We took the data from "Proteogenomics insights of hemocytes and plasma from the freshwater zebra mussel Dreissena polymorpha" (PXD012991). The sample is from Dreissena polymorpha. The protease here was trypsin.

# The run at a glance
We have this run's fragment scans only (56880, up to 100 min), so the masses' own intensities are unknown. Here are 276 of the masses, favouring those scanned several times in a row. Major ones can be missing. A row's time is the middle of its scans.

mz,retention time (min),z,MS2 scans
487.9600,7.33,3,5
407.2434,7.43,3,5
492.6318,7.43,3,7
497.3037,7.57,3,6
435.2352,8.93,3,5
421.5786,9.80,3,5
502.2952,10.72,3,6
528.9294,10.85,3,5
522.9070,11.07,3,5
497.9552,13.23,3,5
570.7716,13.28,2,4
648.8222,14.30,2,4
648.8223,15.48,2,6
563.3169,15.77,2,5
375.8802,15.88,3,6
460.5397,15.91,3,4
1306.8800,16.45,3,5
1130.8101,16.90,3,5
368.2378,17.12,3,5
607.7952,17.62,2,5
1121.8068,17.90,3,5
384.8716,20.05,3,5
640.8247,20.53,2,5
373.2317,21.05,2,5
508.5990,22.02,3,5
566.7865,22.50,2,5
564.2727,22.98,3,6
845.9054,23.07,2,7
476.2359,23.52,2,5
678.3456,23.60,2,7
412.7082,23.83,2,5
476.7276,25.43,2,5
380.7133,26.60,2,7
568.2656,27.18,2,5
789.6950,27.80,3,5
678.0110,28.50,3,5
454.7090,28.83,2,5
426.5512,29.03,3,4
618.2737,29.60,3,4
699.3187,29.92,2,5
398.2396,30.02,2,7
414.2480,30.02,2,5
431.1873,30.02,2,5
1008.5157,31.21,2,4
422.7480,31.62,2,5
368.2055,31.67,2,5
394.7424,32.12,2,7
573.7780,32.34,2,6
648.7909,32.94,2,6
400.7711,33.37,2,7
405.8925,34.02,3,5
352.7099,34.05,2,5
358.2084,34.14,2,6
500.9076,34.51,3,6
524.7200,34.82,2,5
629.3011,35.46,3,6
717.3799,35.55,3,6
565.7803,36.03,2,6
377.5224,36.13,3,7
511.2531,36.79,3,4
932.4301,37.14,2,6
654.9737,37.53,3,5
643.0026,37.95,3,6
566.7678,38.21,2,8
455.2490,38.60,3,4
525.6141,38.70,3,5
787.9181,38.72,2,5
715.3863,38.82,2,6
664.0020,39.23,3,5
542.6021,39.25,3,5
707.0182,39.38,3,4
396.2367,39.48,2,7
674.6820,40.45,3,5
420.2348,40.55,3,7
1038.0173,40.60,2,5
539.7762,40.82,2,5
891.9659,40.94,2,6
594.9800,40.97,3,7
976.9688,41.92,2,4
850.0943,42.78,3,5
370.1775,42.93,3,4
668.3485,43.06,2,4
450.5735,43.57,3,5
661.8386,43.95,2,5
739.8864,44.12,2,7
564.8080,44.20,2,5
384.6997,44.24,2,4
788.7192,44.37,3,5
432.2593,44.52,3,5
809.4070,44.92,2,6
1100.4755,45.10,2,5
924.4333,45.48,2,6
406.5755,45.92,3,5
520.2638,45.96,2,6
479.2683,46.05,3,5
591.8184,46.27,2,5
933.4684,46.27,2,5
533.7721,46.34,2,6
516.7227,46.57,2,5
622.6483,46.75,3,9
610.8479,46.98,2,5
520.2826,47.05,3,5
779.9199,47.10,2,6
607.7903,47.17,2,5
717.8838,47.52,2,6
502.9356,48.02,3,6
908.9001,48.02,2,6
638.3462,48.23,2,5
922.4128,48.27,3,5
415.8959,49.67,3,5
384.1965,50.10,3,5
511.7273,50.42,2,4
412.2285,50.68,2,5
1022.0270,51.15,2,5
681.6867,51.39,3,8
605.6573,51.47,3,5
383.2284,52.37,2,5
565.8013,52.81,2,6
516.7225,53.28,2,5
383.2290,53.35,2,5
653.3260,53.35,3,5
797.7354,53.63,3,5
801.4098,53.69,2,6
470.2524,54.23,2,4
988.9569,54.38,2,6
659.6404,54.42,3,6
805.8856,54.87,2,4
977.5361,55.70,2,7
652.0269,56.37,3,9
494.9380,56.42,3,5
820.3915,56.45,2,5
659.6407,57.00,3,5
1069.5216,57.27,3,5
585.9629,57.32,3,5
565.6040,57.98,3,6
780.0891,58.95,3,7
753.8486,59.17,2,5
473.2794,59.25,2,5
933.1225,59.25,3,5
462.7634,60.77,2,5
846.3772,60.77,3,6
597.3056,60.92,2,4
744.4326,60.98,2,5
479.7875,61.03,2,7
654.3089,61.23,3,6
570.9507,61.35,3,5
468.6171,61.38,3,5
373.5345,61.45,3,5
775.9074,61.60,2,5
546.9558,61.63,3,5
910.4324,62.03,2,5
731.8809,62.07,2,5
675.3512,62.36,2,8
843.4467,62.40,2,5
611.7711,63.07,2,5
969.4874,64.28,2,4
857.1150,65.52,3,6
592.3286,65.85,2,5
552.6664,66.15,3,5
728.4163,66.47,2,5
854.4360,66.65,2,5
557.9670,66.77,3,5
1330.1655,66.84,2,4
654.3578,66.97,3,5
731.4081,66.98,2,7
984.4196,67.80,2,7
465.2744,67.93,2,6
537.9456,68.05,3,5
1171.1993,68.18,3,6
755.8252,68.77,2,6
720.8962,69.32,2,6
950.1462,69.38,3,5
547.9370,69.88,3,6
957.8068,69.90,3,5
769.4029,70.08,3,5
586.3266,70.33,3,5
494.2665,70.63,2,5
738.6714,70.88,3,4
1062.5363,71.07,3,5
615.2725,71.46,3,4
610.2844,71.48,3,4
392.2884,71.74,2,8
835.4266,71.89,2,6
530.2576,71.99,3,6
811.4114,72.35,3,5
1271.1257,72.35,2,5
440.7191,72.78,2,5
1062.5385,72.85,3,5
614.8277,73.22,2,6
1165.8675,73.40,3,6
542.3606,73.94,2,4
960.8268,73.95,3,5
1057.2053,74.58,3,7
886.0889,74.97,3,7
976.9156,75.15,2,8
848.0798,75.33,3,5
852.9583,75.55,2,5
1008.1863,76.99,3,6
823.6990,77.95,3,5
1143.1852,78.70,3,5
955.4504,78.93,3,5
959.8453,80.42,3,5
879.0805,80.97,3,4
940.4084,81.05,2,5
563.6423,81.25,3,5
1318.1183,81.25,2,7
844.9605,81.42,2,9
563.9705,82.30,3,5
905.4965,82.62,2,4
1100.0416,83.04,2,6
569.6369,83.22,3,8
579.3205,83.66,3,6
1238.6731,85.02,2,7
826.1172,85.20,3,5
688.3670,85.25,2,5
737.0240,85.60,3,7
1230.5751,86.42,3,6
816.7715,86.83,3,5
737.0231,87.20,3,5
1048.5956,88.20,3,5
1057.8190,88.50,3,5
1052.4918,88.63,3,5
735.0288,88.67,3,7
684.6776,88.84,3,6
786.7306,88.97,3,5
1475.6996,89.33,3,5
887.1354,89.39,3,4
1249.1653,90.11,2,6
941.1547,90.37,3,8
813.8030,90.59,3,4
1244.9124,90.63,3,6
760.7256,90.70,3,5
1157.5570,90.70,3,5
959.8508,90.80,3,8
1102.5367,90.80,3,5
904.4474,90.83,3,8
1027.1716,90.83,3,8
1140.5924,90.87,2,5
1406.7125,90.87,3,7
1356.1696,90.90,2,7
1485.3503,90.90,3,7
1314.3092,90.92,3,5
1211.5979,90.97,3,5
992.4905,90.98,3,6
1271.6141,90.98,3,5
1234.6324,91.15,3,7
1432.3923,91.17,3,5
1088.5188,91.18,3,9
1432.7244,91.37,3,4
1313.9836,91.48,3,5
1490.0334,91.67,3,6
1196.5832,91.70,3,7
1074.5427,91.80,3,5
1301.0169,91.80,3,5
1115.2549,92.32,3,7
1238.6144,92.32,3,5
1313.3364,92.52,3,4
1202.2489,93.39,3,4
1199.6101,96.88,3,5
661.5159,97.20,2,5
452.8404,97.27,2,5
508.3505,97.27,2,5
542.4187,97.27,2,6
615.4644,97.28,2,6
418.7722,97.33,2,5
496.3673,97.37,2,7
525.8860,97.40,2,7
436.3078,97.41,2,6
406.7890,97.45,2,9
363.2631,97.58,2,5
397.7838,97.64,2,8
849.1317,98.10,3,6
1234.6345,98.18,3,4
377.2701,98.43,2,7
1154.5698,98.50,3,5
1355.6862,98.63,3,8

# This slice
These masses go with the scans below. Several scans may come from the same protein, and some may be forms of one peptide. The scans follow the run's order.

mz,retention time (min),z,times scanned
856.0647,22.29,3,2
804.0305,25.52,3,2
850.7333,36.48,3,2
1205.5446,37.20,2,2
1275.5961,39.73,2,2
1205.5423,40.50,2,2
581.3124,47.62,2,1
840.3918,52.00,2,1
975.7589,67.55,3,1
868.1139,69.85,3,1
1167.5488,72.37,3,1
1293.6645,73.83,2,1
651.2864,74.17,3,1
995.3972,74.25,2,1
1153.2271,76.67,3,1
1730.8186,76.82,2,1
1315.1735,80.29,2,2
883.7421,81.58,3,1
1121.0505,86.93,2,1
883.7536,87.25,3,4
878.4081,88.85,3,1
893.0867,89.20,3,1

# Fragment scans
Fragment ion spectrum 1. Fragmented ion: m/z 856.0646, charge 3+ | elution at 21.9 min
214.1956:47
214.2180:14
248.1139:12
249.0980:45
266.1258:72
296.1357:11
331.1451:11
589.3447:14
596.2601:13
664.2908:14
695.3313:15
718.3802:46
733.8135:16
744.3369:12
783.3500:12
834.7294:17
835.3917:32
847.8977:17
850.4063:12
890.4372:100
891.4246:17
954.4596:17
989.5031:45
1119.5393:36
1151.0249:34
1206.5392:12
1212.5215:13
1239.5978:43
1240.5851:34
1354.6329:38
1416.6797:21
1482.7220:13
Labelled peaks: no assignments
Possible identities: no reliable match

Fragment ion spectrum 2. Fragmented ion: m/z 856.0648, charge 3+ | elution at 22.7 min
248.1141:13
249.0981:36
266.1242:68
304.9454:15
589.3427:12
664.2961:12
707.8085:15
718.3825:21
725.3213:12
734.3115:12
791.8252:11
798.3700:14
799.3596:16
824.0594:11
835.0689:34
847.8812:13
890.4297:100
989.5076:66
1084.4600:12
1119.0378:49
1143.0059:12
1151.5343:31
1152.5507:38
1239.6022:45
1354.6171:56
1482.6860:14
Labelled peaks: 248.1141: b2-H2O+, 249.0981: b2-NH3+, 266.1242: b2+, 589.3427: y5+, 664.2961: b12++, 707.8085: b13++, 718.3825: y6+, 890.4297: y8+, 989.5076: y9+, 1152.5507: y10+, 1239.6022: y11+, 1354.6171: y12+
Possible identities:
1. HQGVM[Oxidation]VGMGQK[Carbamyl]DSYVGDEAQSKR (0.30)
2. anything else (0.70)
Source protein: Actin (DPMN_090958, A0A9D4QYS5), if the peptide is right

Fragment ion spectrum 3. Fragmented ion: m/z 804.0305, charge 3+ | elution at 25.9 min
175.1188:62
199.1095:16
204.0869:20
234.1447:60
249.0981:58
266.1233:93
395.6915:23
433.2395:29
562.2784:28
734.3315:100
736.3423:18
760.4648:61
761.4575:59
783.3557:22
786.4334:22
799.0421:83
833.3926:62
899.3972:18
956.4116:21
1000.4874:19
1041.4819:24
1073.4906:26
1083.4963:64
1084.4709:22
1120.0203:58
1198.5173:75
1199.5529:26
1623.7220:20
Labelled peaks: no assignments
Possible identities: unknown

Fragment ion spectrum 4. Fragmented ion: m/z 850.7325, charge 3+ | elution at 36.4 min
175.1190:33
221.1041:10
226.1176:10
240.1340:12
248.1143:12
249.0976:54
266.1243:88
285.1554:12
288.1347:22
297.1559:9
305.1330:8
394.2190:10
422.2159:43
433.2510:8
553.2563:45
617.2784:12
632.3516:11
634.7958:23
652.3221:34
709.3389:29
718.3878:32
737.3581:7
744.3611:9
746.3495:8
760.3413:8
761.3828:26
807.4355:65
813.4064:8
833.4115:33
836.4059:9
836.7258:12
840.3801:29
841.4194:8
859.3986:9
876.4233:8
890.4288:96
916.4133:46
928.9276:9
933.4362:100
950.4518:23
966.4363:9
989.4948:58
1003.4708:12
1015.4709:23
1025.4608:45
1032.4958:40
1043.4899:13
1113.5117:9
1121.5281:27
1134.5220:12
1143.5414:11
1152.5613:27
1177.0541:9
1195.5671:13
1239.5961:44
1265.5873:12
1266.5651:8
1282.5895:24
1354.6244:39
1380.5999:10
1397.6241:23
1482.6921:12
Labelled peaks: 175.1190: y1+, 248.1143: b2-H2O+, 249.0976: b2-NH3+, 266.1243: b2+, 285.1554: internal QGV, 288.1347: internal GVM, 305.1330: b3-H2O+, 394.2190: a4+, 422.2159: b4+, 433.2510: y3+, 553.2563: b5+, 632.3516: y5+, 634.7958: b12++, 652.3221: b6+, 709.3389: b7+, 744.3611: y6-NH3+, 761.3828: y6+, 840.3801: b8+, 859.3986: y7-NH3+, 876.4233: y7+, 916.4133: y8-NH3+, 933.4362: y8+, 1015.4709: y9-NH3+, 1025.4608: b10+, 1032.4958: y9+, 1134.5220: y21-NH3++, 1195.5671: y10+, 1265.5873: y11-NH3+, 1282.5895: y11+, 1380.5999: y12-NH3+, 1397.6241: y12+
Possible identities:
1. HQGVMVGMGQKDSYVGDEAQSK[Carbamyl]R (0.85)
2. anything else (0.15)
Source protein: Actin (DPMN_090958, A0A9D4QYS5)

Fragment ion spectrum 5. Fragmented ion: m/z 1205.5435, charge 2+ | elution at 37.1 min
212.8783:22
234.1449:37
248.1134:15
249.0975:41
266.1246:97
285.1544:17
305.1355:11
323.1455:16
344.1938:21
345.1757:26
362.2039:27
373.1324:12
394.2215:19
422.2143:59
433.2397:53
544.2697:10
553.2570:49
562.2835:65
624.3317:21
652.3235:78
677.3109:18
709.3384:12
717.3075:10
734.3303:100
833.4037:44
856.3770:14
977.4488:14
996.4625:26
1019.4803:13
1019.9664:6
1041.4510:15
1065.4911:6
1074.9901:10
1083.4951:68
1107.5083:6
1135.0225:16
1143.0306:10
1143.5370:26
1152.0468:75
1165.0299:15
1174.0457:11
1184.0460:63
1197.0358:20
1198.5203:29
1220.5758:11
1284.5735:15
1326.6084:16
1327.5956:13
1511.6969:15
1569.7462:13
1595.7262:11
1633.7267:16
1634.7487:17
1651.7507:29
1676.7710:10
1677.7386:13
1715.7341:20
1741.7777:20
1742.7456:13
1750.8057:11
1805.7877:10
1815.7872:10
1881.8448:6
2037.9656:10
Relative to scan 4, the neutral mass is about 140.10 Da lighter. Recurring here: scan 4's b2+, b4+, b5+, b6+ and b7+.
Labelled peaks: 234.1449: y2+, 248.1134: b2-H2O+, 249.0975: b2-NH3+, 266.1246: b2+, 285.1544: internal QGV, 305.1355: b3-H2O+, 323.1455: b3+, 344.1938: y3-H2O+, 345.1757: y3-NH3+, 362.2039: y3+, 373.1324: internal GDEA, 394.2215: a4+, 422.2143: b4+, 433.2397: y4+, 544.2697: y5-H2O+, 553.2570: b5+, 562.2835: y5+, 624.3317: a6+, 652.3235: b6+, 677.3109: y6+, 709.3384: b7+, 717.3075: y7-NH3+, 734.3303: y7+, 833.4037: y8+, 856.3770: b8+, 996.4625: y9+, 1041.4510: b10+, 1065.4911: y10-H2O+, 1083.4951: y10+, 1197.0358: precursor-NH3++, 1198.5203: y11+, 1327.5956: b12+
Possible identities:
1. HQGVMVGM[Oxidation]GQK[Carbamyl]DSYVGDEAQSK (0.90)
Source protein: Actin (DPMN_090958, A0A9D4QYS5)

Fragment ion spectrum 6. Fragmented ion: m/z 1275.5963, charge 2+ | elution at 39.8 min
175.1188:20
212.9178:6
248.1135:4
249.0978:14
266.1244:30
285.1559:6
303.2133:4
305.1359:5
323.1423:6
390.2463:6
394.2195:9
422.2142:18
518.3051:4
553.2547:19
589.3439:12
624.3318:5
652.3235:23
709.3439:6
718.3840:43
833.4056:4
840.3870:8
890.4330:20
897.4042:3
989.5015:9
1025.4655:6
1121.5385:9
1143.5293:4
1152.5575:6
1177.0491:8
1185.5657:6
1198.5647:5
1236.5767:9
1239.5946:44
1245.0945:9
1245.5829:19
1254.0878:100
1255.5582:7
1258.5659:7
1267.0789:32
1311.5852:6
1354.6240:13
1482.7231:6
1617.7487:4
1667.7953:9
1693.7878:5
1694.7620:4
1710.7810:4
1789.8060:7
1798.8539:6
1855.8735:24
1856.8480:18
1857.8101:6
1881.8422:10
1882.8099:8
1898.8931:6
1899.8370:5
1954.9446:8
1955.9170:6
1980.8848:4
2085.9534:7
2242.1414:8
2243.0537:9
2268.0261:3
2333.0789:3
Same neutral mass as scan 4, in a different charge state, but 3 min later. A modification may sit on another residue here, which would move the fragments between the two sites. The peaks in common include scan 4's b2+, b4+, b5+, b6+, b7+, b8+, b10+ and y1+.
Labelled peaks: 175.1188: y1+, 248.1135: b2-H2O+, 249.0978: b2-NH3+, 266.1244: b2+, 285.1559: internal QGV, 303.2133: y2+, 305.1359: b3-H2O+, 323.1423: b3+, 390.2463: y3+, 394.2195: a4+, 422.2142: b4+, 518.3051: y4+, 553.2547: b5+, 589.3439: y5+, 624.3318: a6+, 652.3235: b6+, 709.3439: b7+, 718.3840: y6+, 833.4056: y7+, 840.3870: b8+, 890.4330: y8+, 897.4042: b9+, 989.5015: y9+, 1025.4655: b10+, 1152.5575: y10+, 1239.5946: y11+, 1267.0789: precursor-NH3++, 1311.5852: b12+, 1354.6240: y12+, 1693.7878: y15-NH3+, 1881.8422: y17-NH3+, 2268.0261: y21-NH3+
Possible identities:
1. HQGVMVGMGQK[Carbamyl]DSYVGDEAQSKR (0.90)
Source protein: Actin (DPMN_090958, A0A9D4QYS5)

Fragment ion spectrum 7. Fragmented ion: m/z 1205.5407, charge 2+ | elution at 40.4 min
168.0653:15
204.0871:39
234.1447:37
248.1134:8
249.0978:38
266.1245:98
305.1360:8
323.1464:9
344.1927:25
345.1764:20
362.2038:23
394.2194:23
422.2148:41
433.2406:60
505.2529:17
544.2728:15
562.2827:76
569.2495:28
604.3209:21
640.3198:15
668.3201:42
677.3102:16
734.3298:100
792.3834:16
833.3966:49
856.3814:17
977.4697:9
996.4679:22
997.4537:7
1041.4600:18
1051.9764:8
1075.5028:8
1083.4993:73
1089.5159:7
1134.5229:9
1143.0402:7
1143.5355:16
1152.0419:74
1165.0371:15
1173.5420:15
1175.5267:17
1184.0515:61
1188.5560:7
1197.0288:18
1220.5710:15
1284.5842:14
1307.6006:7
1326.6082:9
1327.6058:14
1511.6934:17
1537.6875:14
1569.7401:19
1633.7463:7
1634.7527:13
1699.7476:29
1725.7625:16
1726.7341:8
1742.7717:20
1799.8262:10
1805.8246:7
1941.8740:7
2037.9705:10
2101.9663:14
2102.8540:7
Same precursor as scan 5, but 3 min later. A modification may sit on another residue here, which would move the fragments between the two sites. Shared peaks include that scan's y3+, y4+, y5+, y6+, y7+, y8+, y9+ and y10+.
Labelled peaks: 234.1447: y2+, 248.1134: b2-H2O+, 249.0978: b2-NH3+, 266.1245: b2+, 305.1360: b3-H2O+, 323.1464: b3+, 344.1927: y3-H2O+, 345.1764: y3-NH3+, 362.2038: y3+, 394.2194: a4+, 422.2148: b4+, 433.2406: y4+, 505.2529: b5-CH4SO+, 544.2728: y5-H2O+, 562.2827: y5+, 569.2495: b5+, 604.3209: b6-CH4SO+, 640.3198: a6+, 668.3201: b6+, 677.3102: y6+, 734.3298: y7+, 792.3834: b8-CH4SO+, 833.3966: y8+, 856.3814: b8+, 996.4679: y9+, 1041.4600: b10+, 1083.4993: y10+, 1173.5420: precursor-CH4SO++, 1197.0288: precursor-NH3++, 1537.6875: y14-NH3+, 1742.7717: y16+
Possible identities:
1. HQGVM[Oxidation]VGMGQK[Carbamyl]DSYVGDEAQSK (0.90)
Source protein: Actin (DPMN_090958, A0A9D4QYS5)

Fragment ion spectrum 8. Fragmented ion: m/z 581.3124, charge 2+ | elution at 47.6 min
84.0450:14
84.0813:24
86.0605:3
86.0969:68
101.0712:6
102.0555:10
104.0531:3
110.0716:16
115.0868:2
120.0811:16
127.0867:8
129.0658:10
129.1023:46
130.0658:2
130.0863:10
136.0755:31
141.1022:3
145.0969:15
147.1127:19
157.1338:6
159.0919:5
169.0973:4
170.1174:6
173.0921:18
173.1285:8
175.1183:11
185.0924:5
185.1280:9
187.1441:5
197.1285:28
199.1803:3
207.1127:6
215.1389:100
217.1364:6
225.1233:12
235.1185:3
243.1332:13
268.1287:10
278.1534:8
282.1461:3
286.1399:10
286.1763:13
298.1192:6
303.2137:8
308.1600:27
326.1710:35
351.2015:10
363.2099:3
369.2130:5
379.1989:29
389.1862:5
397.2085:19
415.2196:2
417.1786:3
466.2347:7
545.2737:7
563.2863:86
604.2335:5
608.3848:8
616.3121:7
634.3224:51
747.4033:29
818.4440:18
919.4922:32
Labelled peaks: 84.0450: immonium E-H2O, 84.0813: immonium K-NH3, 86.0969: immonium L/I, 102.0555: a1+, 104.0531: immonium M, 129.1023: y1-H2O+, 130.0863: y1-NH3+, 141.1022: internal AP-CO, 145.0969: internal TA-CO, 147.1127: y1+, 157.1338: internal AL-CO, 169.0973: internal AP, 173.0921: internal TA, 185.0924: internal PS, 185.1280: internal AL, 215.1389: a2+, 225.1233: b2-H2O+, 243.1332: b2+, 268.1287: internal PST-H2O, 278.1534: y2+, 282.1461: y5++, 286.1399: internal PST, 286.1763: internal ITA, 326.1710: b3-H2O+, 369.2130: internal LAPS, 379.1989: y3+, 397.2085: b4-H2O+, 415.2196: b4+, 417.1786: internal PSTM, 466.2347: y4+, 545.2737: y5-H2O+, 563.2863: y5+, 616.3121: y6-H2O+, 634.3224: y6+, 747.4033: y7+, 818.4440: y8+, 919.4922: y9+
Possible identities:
1. EITALAPSTMK (0.99)
Source protein: a variant or close relative of Actin (DPMN_090958, A0A9D4QYS5)

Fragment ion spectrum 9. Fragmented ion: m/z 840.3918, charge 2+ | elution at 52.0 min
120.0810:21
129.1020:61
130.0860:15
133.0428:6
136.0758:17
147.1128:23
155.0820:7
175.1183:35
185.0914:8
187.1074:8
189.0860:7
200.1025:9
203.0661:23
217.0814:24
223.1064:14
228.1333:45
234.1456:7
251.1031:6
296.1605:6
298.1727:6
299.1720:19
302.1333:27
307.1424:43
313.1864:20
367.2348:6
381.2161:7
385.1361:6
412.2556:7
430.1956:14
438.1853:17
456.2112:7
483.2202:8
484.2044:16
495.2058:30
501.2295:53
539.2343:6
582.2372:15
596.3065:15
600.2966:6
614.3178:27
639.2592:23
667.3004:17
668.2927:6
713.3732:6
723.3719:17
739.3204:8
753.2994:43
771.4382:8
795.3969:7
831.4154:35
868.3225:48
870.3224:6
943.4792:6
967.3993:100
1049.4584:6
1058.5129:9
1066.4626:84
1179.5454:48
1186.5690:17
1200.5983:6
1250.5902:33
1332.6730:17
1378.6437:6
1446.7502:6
Labelled peaks: 129.1020: y1-H2O+, 130.0860: y1-NH3+, 133.0428: immonium C(cam), 147.1128: y1+, 200.1025: internal QA, 203.0661: b2+, 228.1333: internal VQ, 299.1720: internal VQA, 302.1333: b3+, 307.1424: y2+, 313.1864: internal QAL, 412.2556: internal VQAL, 430.1956: b4+, 438.1853: y3+, 483.2202: b5-H2O+, 484.2044: y9++, 495.2058: y4+, 501.2295: b5+, 582.2372: y5+, 596.3065: b6-H2O+, 614.3178: b6+, 639.2592: y6+, 713.3732: b7+, 753.2994: y7+, 868.3225: y8+, 967.3993: y9+, 1066.4626: y10+, 1179.5454: y11+, 1250.5902: y12+, 1378.6437: y13+
Possible identities:
1. SDVQALVVDNGSGMC[Carbamidomethyl]K (0.99)
Source protein: Actin (DPMN_090958, A0A9D4QYS5)

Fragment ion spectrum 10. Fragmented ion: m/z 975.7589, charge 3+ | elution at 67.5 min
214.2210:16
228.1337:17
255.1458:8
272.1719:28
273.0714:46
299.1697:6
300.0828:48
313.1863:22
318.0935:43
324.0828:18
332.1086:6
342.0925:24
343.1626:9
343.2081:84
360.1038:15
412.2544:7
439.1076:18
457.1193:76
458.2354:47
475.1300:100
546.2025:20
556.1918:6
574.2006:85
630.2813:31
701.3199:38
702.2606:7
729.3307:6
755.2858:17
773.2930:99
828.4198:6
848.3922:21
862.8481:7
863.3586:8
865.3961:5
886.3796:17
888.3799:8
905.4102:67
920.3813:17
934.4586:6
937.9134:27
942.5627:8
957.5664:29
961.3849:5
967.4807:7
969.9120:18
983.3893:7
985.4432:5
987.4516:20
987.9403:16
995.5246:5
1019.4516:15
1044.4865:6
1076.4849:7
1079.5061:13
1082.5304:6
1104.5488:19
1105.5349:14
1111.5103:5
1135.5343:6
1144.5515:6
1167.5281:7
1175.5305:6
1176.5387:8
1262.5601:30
Labelled peaks: 228.1337: internal VQ, 255.1458: y2-NH3+, 272.1719: y2+, 273.0714: b2+, 299.1697: internal VQA, 300.0828: internal DSD-H2O, 313.1863: internal QAL, 318.0935: internal DSD, 332.1086: a3+, 342.0925: b3-H2O+, 343.1626: internal DVQ, 343.2081: y3+, 360.1038: b3+, 412.2544: internal VQAL, 457.1193: b4-H2O+, 458.2354: y4+, 475.1300: b4+, 546.2025: a5+, 556.1918: b5-H2O+, 574.2006: b5+, 630.2813: y6+, 701.3199: y7+, 702.2606: b6+, 755.2858: b7-H2O+, 773.2930: b7+, 848.3922: y8+, 886.3796: b8+, 888.3799: y9-NH3+, 905.4102: y9+, 985.4432: b9+, 1104.5488: y11+, 1167.5281: y23-H2O++, 1176.5387: y23++
Possible identities:
1. [Acetyl]-DDSDVQALVVDNGSGM[Oxidation]C[Carbamidomethyl]KAGFAGDDAPR (0.99)
Source protein: Actin (DPMN_090958, A0A9D4QYS5)

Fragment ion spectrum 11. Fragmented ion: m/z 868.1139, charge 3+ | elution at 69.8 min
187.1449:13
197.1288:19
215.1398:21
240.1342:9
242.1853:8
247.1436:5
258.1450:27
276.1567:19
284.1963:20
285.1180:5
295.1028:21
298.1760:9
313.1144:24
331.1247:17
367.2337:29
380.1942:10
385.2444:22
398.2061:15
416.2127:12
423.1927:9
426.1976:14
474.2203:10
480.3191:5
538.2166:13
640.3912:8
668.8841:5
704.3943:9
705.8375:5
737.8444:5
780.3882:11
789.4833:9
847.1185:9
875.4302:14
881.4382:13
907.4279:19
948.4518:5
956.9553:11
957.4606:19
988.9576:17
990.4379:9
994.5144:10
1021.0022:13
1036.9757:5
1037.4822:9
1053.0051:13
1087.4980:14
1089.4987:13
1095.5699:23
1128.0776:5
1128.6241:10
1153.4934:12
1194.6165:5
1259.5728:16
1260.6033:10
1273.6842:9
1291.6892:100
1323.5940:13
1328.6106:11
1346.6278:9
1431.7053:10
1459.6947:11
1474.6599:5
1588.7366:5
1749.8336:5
Labelled peaks: no assignments
Possible identities: none found

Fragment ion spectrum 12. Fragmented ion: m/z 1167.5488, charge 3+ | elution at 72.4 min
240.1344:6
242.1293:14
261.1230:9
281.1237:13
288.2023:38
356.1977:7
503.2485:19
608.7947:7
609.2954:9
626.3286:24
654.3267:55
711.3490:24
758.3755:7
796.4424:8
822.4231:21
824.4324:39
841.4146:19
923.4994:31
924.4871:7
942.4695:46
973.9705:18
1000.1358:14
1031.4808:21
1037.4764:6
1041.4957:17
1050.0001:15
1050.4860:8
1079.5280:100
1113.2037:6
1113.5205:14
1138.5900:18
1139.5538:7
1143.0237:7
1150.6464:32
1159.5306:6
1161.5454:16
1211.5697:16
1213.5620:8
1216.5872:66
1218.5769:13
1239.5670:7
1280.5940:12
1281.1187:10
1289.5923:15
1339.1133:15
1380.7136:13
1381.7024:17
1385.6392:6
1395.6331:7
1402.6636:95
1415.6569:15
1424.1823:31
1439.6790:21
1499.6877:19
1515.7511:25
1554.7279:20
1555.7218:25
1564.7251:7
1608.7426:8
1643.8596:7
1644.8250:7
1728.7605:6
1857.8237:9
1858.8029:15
Labelled peaks: 261.1230: b2+, 288.2023: y2+, 356.1977: b3-H2O+, 503.2485: b4+, 608.7947: y9++, 609.2954: y9++ isotope, 758.3755: y11++, 822.4231: y12++, 841.4146: y6+, 942.4695: y7+, 1041.4957: b17-NH3++, 1050.0001: b17++, 1079.5280: y8+, 1113.2037: y26+++, 1143.0237: b18++, 1161.5454: precursor-H2O+++, 1211.5697: b19++, 1216.5872: y9+, 1385.6392: y10-NH3+, 1395.6331: b22-NH3++, 1402.6636: y10+, 1499.6877: y23++, 1515.7511: y11+, 1555.7218: y24-NH3++, 1643.8596: y12+, 1728.7605: b14+, 1857.8237: b15+
Possible identities:
1. YPIEH[Carbamidomethyl]GIVTNWDDMEKIWHHTFYNELR (0.25)
2. anything else (0.75)
Source protein: Actin (DPMN_090958, A0A9D4QYS5), if the peptide is right

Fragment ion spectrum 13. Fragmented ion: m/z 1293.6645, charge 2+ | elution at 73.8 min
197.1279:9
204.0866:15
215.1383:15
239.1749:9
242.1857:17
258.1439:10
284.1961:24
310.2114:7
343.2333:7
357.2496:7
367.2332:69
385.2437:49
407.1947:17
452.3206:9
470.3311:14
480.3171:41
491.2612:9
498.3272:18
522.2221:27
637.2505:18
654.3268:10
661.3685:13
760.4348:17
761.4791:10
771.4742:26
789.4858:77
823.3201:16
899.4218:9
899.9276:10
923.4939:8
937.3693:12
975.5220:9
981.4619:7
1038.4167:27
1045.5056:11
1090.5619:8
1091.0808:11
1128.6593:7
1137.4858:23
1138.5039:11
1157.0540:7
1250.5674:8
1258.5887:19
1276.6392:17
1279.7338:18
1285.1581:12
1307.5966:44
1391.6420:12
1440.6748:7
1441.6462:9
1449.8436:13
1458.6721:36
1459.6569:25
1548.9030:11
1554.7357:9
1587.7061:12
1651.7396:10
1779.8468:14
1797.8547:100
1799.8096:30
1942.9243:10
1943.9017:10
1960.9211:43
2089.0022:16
Labelled peaks: no assignments
Possible identities: none found

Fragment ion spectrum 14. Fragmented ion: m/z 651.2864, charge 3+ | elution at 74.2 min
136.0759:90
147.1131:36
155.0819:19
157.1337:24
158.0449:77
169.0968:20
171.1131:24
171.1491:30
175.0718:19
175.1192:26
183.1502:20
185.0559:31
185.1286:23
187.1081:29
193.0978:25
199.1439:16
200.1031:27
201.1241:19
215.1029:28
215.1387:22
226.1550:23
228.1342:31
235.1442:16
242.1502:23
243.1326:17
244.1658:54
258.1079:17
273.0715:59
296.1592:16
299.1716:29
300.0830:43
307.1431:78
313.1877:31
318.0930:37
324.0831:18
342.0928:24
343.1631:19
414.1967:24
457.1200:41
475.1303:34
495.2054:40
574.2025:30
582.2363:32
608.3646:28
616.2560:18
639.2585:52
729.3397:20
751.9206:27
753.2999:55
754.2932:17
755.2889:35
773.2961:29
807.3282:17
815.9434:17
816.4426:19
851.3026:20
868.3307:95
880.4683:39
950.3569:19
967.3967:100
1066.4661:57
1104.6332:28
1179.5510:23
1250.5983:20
Compared with scan 9, this peptide measures about 272.07 Da heavier. Shared peaks include that scan's y5+, y6+, y7+, y8+, y9+, y10+, y11+ and y12+. Shifted by that mass: scan 9's b2+ to 475.1303 (b4+ here), b3+ to 574.2025 (b5+ here), b5+ to 773.2961 (b7+ here).
Labelled peaks: 147.1131: y1+, 157.1337: internal AL-CO, 158.0449: b1+, 171.1491: internal VV-CO, 185.1286: internal AL, 187.1081: internal DV-CO, 199.1439: internal VV, 200.1031: internal QA, 215.1029: internal DV, 228.1342: internal VQ, 273.0715: b2+, 299.1716: internal VQA, 300.0830: internal DSD-H2O, 307.1431: y2+, 313.1877: internal QAL, 318.0930: internal DSD, 342.0928: b3-H2O+, 343.1631: internal DVQ, 414.1967: internal DVQA, 457.1200: b4-H2O+, 475.1303: b4+, 495.2054: y4+, 574.2025: b5+, 582.2363: y5+, 639.2585: y6+, 753.2999: y7+, 755.2889: b7-H2O+, 773.2961: b7+, 851.3026: y8-NH3+, 868.3307: y8+, 967.3967: y9+, 1066.4661: y10+, 1179.5510: y11+, 1250.5983: y12+
Possible identities:
1. [Acetyl]-DDSDVQALVVDNGSGMC[Carbamidomethyl]K (0.99)
Source protein: Actin (DPMN_090958, A0A9D4QYS5)

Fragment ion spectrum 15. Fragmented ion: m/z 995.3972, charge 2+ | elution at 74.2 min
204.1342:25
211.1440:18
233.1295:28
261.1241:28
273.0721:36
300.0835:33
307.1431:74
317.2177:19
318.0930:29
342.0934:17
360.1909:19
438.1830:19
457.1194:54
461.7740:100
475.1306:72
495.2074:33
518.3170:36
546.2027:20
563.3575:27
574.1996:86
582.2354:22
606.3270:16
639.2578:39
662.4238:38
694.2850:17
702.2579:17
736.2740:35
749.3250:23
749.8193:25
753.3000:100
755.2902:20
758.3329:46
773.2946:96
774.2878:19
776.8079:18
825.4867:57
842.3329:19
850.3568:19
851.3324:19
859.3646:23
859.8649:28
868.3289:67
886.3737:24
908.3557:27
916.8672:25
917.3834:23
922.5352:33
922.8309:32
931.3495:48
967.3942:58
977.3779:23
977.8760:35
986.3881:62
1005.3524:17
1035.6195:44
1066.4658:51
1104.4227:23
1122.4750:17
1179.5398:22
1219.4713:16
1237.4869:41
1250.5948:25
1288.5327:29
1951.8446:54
Labelled peaks: 300.0835: b3-H3PO4+, 307.1431: y2+, 438.1830: y3+, 495.2074: y4+, 582.2354: y5+, 639.2578: y6+, 736.2740: y7-NH3+, 753.3000: y7+, 868.3289: y8+, 967.3942: y9+, 986.3881: precursor-H2O++, 1066.4658: y10+, 1122.4750: b10+, 1179.5398: y11+, 1219.4713: b11-H2O+, 1237.4869: b11+, 1250.5948: y12+
Possible identities:
1. DDS[Phospho]DVQALVVDNGSGMC[Carbamidomethyl]K (0.30)
2. anything else (0.70)
Source protein: Actin (DPMN_090958, A0A9D4QYS5), if the peptide is right

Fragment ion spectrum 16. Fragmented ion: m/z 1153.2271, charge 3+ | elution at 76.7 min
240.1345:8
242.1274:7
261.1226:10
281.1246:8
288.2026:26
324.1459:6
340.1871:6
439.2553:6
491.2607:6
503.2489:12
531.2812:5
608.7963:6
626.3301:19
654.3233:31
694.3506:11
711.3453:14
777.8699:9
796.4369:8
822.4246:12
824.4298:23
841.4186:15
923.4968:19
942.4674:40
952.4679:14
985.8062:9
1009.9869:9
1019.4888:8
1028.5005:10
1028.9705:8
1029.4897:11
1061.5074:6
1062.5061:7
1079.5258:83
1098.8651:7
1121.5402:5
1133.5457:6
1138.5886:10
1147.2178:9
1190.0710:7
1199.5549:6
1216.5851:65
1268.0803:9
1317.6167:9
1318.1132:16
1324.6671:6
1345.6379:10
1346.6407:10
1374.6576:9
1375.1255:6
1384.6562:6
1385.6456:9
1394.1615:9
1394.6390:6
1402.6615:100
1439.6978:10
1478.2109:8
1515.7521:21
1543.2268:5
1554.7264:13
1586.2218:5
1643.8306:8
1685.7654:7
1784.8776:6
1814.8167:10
Labelled peaks: no assignments
Possible identities: not identified

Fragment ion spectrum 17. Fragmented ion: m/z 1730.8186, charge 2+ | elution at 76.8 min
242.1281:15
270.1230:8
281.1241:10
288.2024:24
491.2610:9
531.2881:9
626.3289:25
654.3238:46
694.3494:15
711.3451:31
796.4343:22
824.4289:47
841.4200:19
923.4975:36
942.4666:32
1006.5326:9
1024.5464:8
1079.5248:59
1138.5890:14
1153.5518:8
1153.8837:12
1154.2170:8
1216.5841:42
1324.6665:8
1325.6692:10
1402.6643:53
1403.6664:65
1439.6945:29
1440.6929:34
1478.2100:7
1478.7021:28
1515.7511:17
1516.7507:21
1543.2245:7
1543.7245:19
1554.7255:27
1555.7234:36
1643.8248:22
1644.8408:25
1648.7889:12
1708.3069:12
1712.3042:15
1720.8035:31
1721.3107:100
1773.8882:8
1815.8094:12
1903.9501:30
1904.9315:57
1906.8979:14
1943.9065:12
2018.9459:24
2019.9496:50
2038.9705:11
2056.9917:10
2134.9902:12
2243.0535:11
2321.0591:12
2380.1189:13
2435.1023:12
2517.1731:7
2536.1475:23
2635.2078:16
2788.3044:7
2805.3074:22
Labelled peaks: 288.2024: y2+, 531.2881: y4+, 694.3494: y5+, 841.4200: y6+, 942.4666: y7+, 1079.5248: y8+, 1216.5841: y9+, 1402.6643: y10+, 1403.6664: y10+ isotope, 1515.7511: y11+, 1516.7507: y11+ isotope, 1543.7245: y24++, 1643.8248: y12+, 1644.8408: y12+ isotope, 1648.7889: y26++, 1721.3107: precursor-H2O++, 2018.9459: y15+, 2019.9496: y15+ isotope
Possible identities:
1. YPIEHGIVTNW[Oxidation]DDMEKIWHHTFYNELR selected as M+1 (0.70)
2. YPIEH[Oxidation]GIVTNWDDMEKIWHHTFYNELR selected as M+1 (0.15)
3. YPIEHGIVTNWDDM[Oxidation]EKIWHHTFYNELR selected as M+1 (0.10)
The doubt is over which residue is modified.
Source protein: Actin (DPMN_090958, A0A9D4QYS5)

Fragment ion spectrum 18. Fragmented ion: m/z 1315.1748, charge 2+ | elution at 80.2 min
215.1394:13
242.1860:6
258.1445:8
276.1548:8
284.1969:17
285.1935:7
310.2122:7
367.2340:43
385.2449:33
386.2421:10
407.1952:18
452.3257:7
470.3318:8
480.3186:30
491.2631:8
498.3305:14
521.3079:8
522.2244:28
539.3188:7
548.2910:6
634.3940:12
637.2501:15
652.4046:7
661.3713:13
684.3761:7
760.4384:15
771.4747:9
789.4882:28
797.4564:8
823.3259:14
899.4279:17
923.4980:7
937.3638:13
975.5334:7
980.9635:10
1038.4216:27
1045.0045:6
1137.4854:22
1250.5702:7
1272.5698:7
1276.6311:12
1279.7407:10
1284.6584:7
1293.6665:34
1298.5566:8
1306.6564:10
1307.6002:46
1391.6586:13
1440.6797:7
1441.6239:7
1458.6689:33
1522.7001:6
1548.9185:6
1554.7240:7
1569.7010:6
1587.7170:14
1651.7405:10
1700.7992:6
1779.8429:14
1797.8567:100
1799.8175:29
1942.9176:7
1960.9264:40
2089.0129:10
Labelled peaks: 258.1445: y2-H2O+, 276.1548: y2+, 284.1969: b3+, 367.2340: b4-H2O+, 385.2449: b4+, 407.1952: y3+, 470.3318: a5+, 480.3186: b5-H2O+, 498.3305: b5+, 522.2244: y4+, 637.2501: y5+, 771.4747: b7-H2O+, 789.4882: b7+, 823.3259: y6+, 937.3638: y7+, 1038.4216: y8+, 1137.4854: y9+, 1250.5702: y10+, 1306.6564: precursor-NH3++, 1307.6002: y11+
Possible identities:
1. GILTLKYPIEH[Carbamidomethyl]GIVTNWDDMEK (0.65)
2. GILTLKYPIE[Carbamidomethyl]HGIVTNWDDMEK (0.05)
3. anything else (0.30)
The doubt is over which residue is modified.
Source protein: Actin (DPMN_090958, A0A9D4QYS5), if the peptide is right

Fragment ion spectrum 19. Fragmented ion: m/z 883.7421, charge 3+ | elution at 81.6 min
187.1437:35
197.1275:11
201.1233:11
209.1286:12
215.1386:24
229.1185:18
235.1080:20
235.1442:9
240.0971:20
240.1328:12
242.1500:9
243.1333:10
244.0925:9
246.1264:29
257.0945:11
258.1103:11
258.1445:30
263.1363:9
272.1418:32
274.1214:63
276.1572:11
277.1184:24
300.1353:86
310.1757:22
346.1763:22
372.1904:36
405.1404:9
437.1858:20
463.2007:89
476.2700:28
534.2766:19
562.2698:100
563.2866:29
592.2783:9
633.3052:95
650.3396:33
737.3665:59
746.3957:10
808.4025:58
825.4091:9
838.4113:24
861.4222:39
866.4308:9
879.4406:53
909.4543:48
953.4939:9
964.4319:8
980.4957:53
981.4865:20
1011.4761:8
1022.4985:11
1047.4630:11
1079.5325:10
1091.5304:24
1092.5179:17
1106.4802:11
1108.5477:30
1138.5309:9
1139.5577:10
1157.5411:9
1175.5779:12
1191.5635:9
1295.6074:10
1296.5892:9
Labelled peaks: 201.1233: internal SL, 215.1386: internal LE-CO, 229.1185: internal LD, 240.0971: internal EQ-H2O, 243.1333: internal LE, 258.1103: internal EQ, 258.1445: y2-H2O+, 272.1418: a2+, 276.1572: y2+, 277.1184: internal FE, 300.1353: b2+, 372.1904: internal QTAA, 405.1404: internal QEM[Oxidation], 463.2007: b3+, 476.2700: y4+, 534.2766: a4+, 562.2698: b4+, 633.3052: b5+, 650.3396: y6+, 737.3665: y7+, 746.3957: b6+, 808.4025: y8+, 861.4222: b7+, 879.4406: y9+, 980.4957: y10+, 1091.5304: y11-NH3+, 1108.5477: y11+
Possible identities:
1. [Delta:H(2)C(2)]-LC[Carbamidomethyl]YVALDFEQEM[Oxidation]QTAASSSSLEK (0.85)
2. anything else (0.15)
Source protein: a variant or close relative of Actin (DPMN_090958, A0A9D4QYS5)

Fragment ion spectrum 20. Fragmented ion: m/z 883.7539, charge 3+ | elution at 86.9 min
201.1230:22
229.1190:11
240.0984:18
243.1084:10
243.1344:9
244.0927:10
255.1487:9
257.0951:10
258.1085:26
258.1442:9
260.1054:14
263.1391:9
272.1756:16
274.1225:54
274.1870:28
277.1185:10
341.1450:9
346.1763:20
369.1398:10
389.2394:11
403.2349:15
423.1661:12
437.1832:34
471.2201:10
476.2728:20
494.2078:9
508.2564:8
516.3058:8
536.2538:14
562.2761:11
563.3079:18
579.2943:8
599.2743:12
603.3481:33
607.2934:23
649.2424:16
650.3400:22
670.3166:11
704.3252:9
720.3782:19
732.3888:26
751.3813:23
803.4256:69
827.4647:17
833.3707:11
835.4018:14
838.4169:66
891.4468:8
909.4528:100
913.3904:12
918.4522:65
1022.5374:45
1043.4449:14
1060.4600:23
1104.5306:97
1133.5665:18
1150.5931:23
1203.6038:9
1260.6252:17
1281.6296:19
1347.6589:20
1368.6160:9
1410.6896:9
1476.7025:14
Labelled peaks: 201.1230: internal SL, 229.1190: internal LD, 240.0984: internal EQ-H2O, 243.1344: internal LE, 258.1085: internal EQ, 258.1442: y2-H2O+, 260.1054: internal MQ, 263.1391: internal YV, 274.1225: b2+, 277.1185: internal FE, 389.2394: y3+, 437.1832: b3+, 476.2728: y4+, 494.2078: internal C[Carbamidomethyl]YVA, 508.2564: a4+, 536.2538: b4+, 563.3079: y5+, 579.2943: a5+, 607.2934: b5+, 650.3400: y6+, 720.3782: b6+, 751.3813: y7+, 835.4018: b7+, 838.4169: y8+, 891.4468: y9-H2O+, 909.4528: y9+, 1022.5374: y10+, 1133.5665: y11-NH3+, 1150.5931: y11+, 1281.6296: y12+, 1368.6160: b11+, 1410.6896: y13+
Possible identities:
1. LC[Carbamidomethyl]YVALDFEQEMQIASTSSSLEK (0.90)
Source protein: Actin (DPMN_090958, A0A9D4QYS5)

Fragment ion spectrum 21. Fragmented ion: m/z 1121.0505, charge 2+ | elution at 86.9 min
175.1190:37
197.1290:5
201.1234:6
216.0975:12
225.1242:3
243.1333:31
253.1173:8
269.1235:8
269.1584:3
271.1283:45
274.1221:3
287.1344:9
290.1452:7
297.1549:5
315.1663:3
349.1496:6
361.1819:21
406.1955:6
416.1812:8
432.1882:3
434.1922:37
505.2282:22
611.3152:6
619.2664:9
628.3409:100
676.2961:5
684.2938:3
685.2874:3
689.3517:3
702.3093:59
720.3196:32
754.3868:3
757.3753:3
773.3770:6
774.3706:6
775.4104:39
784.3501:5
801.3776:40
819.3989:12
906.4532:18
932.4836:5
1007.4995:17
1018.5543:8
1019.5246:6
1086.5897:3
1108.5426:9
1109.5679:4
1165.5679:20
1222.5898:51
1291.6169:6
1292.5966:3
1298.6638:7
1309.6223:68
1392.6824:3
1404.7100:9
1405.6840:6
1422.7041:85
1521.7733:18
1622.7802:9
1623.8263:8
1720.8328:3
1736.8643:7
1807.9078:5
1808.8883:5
Labelled peaks: 175.1190: y1+, 201.1234: internal TV, 216.0975: internal NT, 243.1333: a2+, 253.1173: b2-H2O+, 269.1235: internal ANT-H2O, 271.1283: b2+, 287.1344: internal ANT, 290.1452: y2+, 297.1549: internal NTV-H2O, 315.1663: internal NTV, 349.1496: internal YAN, 361.1819: y3+, 406.1955: a3+, 416.1812: b3-H2O+, 434.1922: b3+, 505.2282: b4+, 611.3152: y6-NH3+, 619.2664: b5+, 628.3409: y6+, 702.3093: b6-H2O+, 720.3196: b6+, 775.4104: y7+, 801.3776: b7-H2O+, 906.4532: y8+, 1007.4995: y9+, 1108.5426: y10+, 1165.5679: y11+, 1222.5898: y12+, 1291.6169: y13-H2O+, 1292.5966: y13-NH3+, 1309.6223: y13+, 1405.6840: y14-NH3+, 1422.7041: y14+, 1521.7733: y15+, 1736.8643: y17+, 1807.9078: y18+
Possible identities:
1. [Acetyl]-DLYANTVLSGGTTMFPGIADR (0.85)
2. anything else (0.15)
Source protein: a variant or close relative of Actin (DPMN_090958, A0A9D4QYS5)

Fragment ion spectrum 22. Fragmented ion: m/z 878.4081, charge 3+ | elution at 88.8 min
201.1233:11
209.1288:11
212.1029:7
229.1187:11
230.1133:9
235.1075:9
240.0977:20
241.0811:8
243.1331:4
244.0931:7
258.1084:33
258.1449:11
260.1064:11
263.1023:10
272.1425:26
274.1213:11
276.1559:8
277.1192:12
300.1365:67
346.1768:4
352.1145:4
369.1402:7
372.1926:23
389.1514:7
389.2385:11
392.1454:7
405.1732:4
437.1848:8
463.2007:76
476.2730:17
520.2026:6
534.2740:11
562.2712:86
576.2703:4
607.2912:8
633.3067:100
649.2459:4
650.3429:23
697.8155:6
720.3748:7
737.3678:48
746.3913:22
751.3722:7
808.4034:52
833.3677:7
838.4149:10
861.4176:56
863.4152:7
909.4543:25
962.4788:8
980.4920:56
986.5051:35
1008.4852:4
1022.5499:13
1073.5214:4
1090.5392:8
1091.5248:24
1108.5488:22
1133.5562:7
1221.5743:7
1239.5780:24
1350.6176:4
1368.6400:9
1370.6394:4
Compared with scan 19, the neutral mass is about 16.00 Da lighter. Recurring here: that scan's b7+, y2+, y4+, y6+, y7+, y8+, y10+ and y11+.
Labelled peaks: 201.1233: internal SL, 212.1029: internal QT-H2O, 229.1187: internal LD, 230.1133: internal QT, 235.1075: internal DF-CO, 240.0977: internal EQ-H2O, 243.1331: internal LE, 258.1084: internal EQ, 258.1449: y2-H2O+, 260.1064: internal MQ, 263.1023: internal DF, 272.1425: a2+, 276.1559: y2+, 277.1192: internal FE, 300.1365: b2+, 389.1514: internal QEM, 389.2385: y3+, 392.1454: internal DFE, 463.2007: b3+, 476.2730: y4+, 520.2026: internal DFEQ, 534.2740: a4+, 562.2712: b4+, 633.3067: b5+, 650.3429: y6+, 737.3678: y7+, 746.3913: b6+, 808.4034: y8+, 861.4176: b7+, 962.4788: y10-H2O+, 980.4920: y10+, 1008.4852: b8+, 1090.5392: y11-H2O+, 1091.5248: y11-NH3+, 1108.5488: y11+, 1221.5743: y12-H2O+, 1239.5780: y12+, 1350.6176: y13-H2O+, 1368.6400: y13+
Possible identities:
1. [Delta:H(2)C(2)]-LC[Carbamidomethyl]YVALDFEQEMQTAASSSSLEK (0.90)
Source protein: a variant or close relative of Actin (DPMN_090958, A0A9D4QYS5)

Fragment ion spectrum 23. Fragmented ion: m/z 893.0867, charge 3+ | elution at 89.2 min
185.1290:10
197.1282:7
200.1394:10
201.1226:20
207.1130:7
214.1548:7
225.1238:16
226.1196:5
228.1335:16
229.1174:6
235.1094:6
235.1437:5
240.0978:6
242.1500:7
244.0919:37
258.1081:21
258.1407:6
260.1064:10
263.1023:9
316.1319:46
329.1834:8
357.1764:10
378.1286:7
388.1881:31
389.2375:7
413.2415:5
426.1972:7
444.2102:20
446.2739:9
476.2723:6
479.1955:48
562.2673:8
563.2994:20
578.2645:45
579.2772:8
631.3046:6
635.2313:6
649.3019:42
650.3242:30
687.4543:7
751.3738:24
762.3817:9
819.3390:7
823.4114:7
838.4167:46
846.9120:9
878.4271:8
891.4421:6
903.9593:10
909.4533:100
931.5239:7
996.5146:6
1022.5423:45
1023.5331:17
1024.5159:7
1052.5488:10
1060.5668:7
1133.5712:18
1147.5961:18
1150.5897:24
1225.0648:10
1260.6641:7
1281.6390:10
Labelled peaks: 185.1290: internal AL, 201.1226: internal SL, 214.1548: internal QI-CO, 229.1174: internal LD, 235.1094: internal DF-CO, 240.0978: internal QE-H2O, 242.1500: internal QI, 244.0919: internal DQ, 258.1081: internal QE, 258.1407: y2-H2O+, 260.1064: internal MQ, 263.1023: internal DF, 316.1319: b2+, 378.1286: internal DFD, 389.2375: y3+, 476.2723: y4+, 479.1955: b3+, 563.2994: y5+, 578.2645: b4+, 649.3019: b5+, 650.3242: y6+, 751.3738: y7+, 762.3817: b6+, 838.4167: y8+, 891.4421: y9-H2O+, 909.4533: y9+, 1022.5423: y10+, 1133.5712: y11-NH3+, 1150.5897: y11+, 1281.6390: y12+
Possible identities:
1. [Acetyl]-LC[Carbamidomethyl]YVALDFDQEMQIASTSSSLEK (0.90)
Source protein: a variant or close relative of Actin (DPMN_090958, A0A9D4QYS5)

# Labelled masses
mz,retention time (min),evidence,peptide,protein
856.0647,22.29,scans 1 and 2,HQGVM[Oxidation]VGMGQK[Carbamyl]DSYVGDEAQSKR (only a guess),"Actin (A0A9D4QYS5), if the peptide is right"
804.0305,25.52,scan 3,unassigned,-
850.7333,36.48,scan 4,HQGVMVGMGQKDSYVGDEAQSK[Carbamyl]R,Actin (A0A9D4QYS5)
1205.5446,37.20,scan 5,HQGVMVGM[Oxidation]GQK[Carbamyl]DSYVGDEAQSK,Actin (A0A9D4QYS5)
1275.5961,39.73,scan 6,HQGVMVGMGQK[Carbamyl]DSYVGDEAQSKR,Actin (A0A9D4QYS5)
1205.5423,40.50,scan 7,HQGVM[Oxidation]VGMGQK[Carbamyl]DSYVGDEAQSK,Actin (A0A9D4QYS5)
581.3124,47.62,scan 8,EITALAPSTMK,a variant or close relative of Actin (A0A9D4QYS5)
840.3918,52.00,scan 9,SDVQALVVDNGSGMC[Carbamidomethyl]K,Actin (A0A9D4QYS5)
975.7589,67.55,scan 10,[Acetyl]-DDSDVQALVVDNGSGM[Oxidation]C[Carbamidomethyl]KAGFAGDDAPR,Actin (A0A9D4QYS5)
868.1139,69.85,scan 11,unassigned,-
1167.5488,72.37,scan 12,YPIEH[Carbamidomethyl]GIVTNWDDMEKIWHHTFYNELR (only a guess),"Actin (A0A9D4QYS5), if the peptide is right"
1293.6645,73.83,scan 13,unassigned,-
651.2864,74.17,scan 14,[Acetyl]-DDSDVQALVVDNGSGMC[Carbamidomethyl]K,Actin (A0A9D4QYS5)
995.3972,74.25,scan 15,DDS[Phospho]DVQALVVDNGSGMC[Carbamidomethyl]K (only a guess),"Actin (A0A9D4QYS5), if the peptide is right"
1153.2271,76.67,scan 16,unassigned,-
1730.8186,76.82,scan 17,YPIEHGIVTNW[Oxidation]DDMEKIWHHTFYNELR selected as M+1 (site uncertain),Actin (A0A9D4QYS5)
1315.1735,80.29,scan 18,GILTLKYPIEH[Carbamidomethyl]GIVTNWDDMEK (uncertain),"Actin (A0A9D4QYS5), if the peptide is right"
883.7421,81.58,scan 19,[Delta:H(2)C(2)]-LC[Carbamidomethyl]YVALDFEQEM[Oxidation]QTAASSSSLEK,a variant or close relative of Actin (A0A9D4QYS5)
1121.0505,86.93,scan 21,[Acetyl]-DLYANTVLSGGTTMFPGIADR,a variant or close relative of Actin (A0A9D4QYS5)
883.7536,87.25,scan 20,LC[Carbamidomethyl]YVALDFEQEMQIASTSSSLEK,Actin (A0A9D4QYS5)
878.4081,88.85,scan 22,[Delta:H(2)C(2)]-LC[Carbamidomethyl]YVALDFEQEMQTAASSSSLEK,a variant or close relative of Actin (A0A9D4QYS5)
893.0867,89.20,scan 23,[Acetyl]-LC[Carbamidomethyl]YVALDFDQEMQIASTSSSLEK,a variant or close relative of Actin (A0A9D4QYS5)

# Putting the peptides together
- Scans 4, 5, 6, 7, 8, 9, 10, 14, 17, 19, 20, 21, 22 and 23: 11 peptides of Actin (DPMN_090958, A0A9D4QYS5) or of its close relatives. Scans 2, 12, 15 and 18 may belong here too.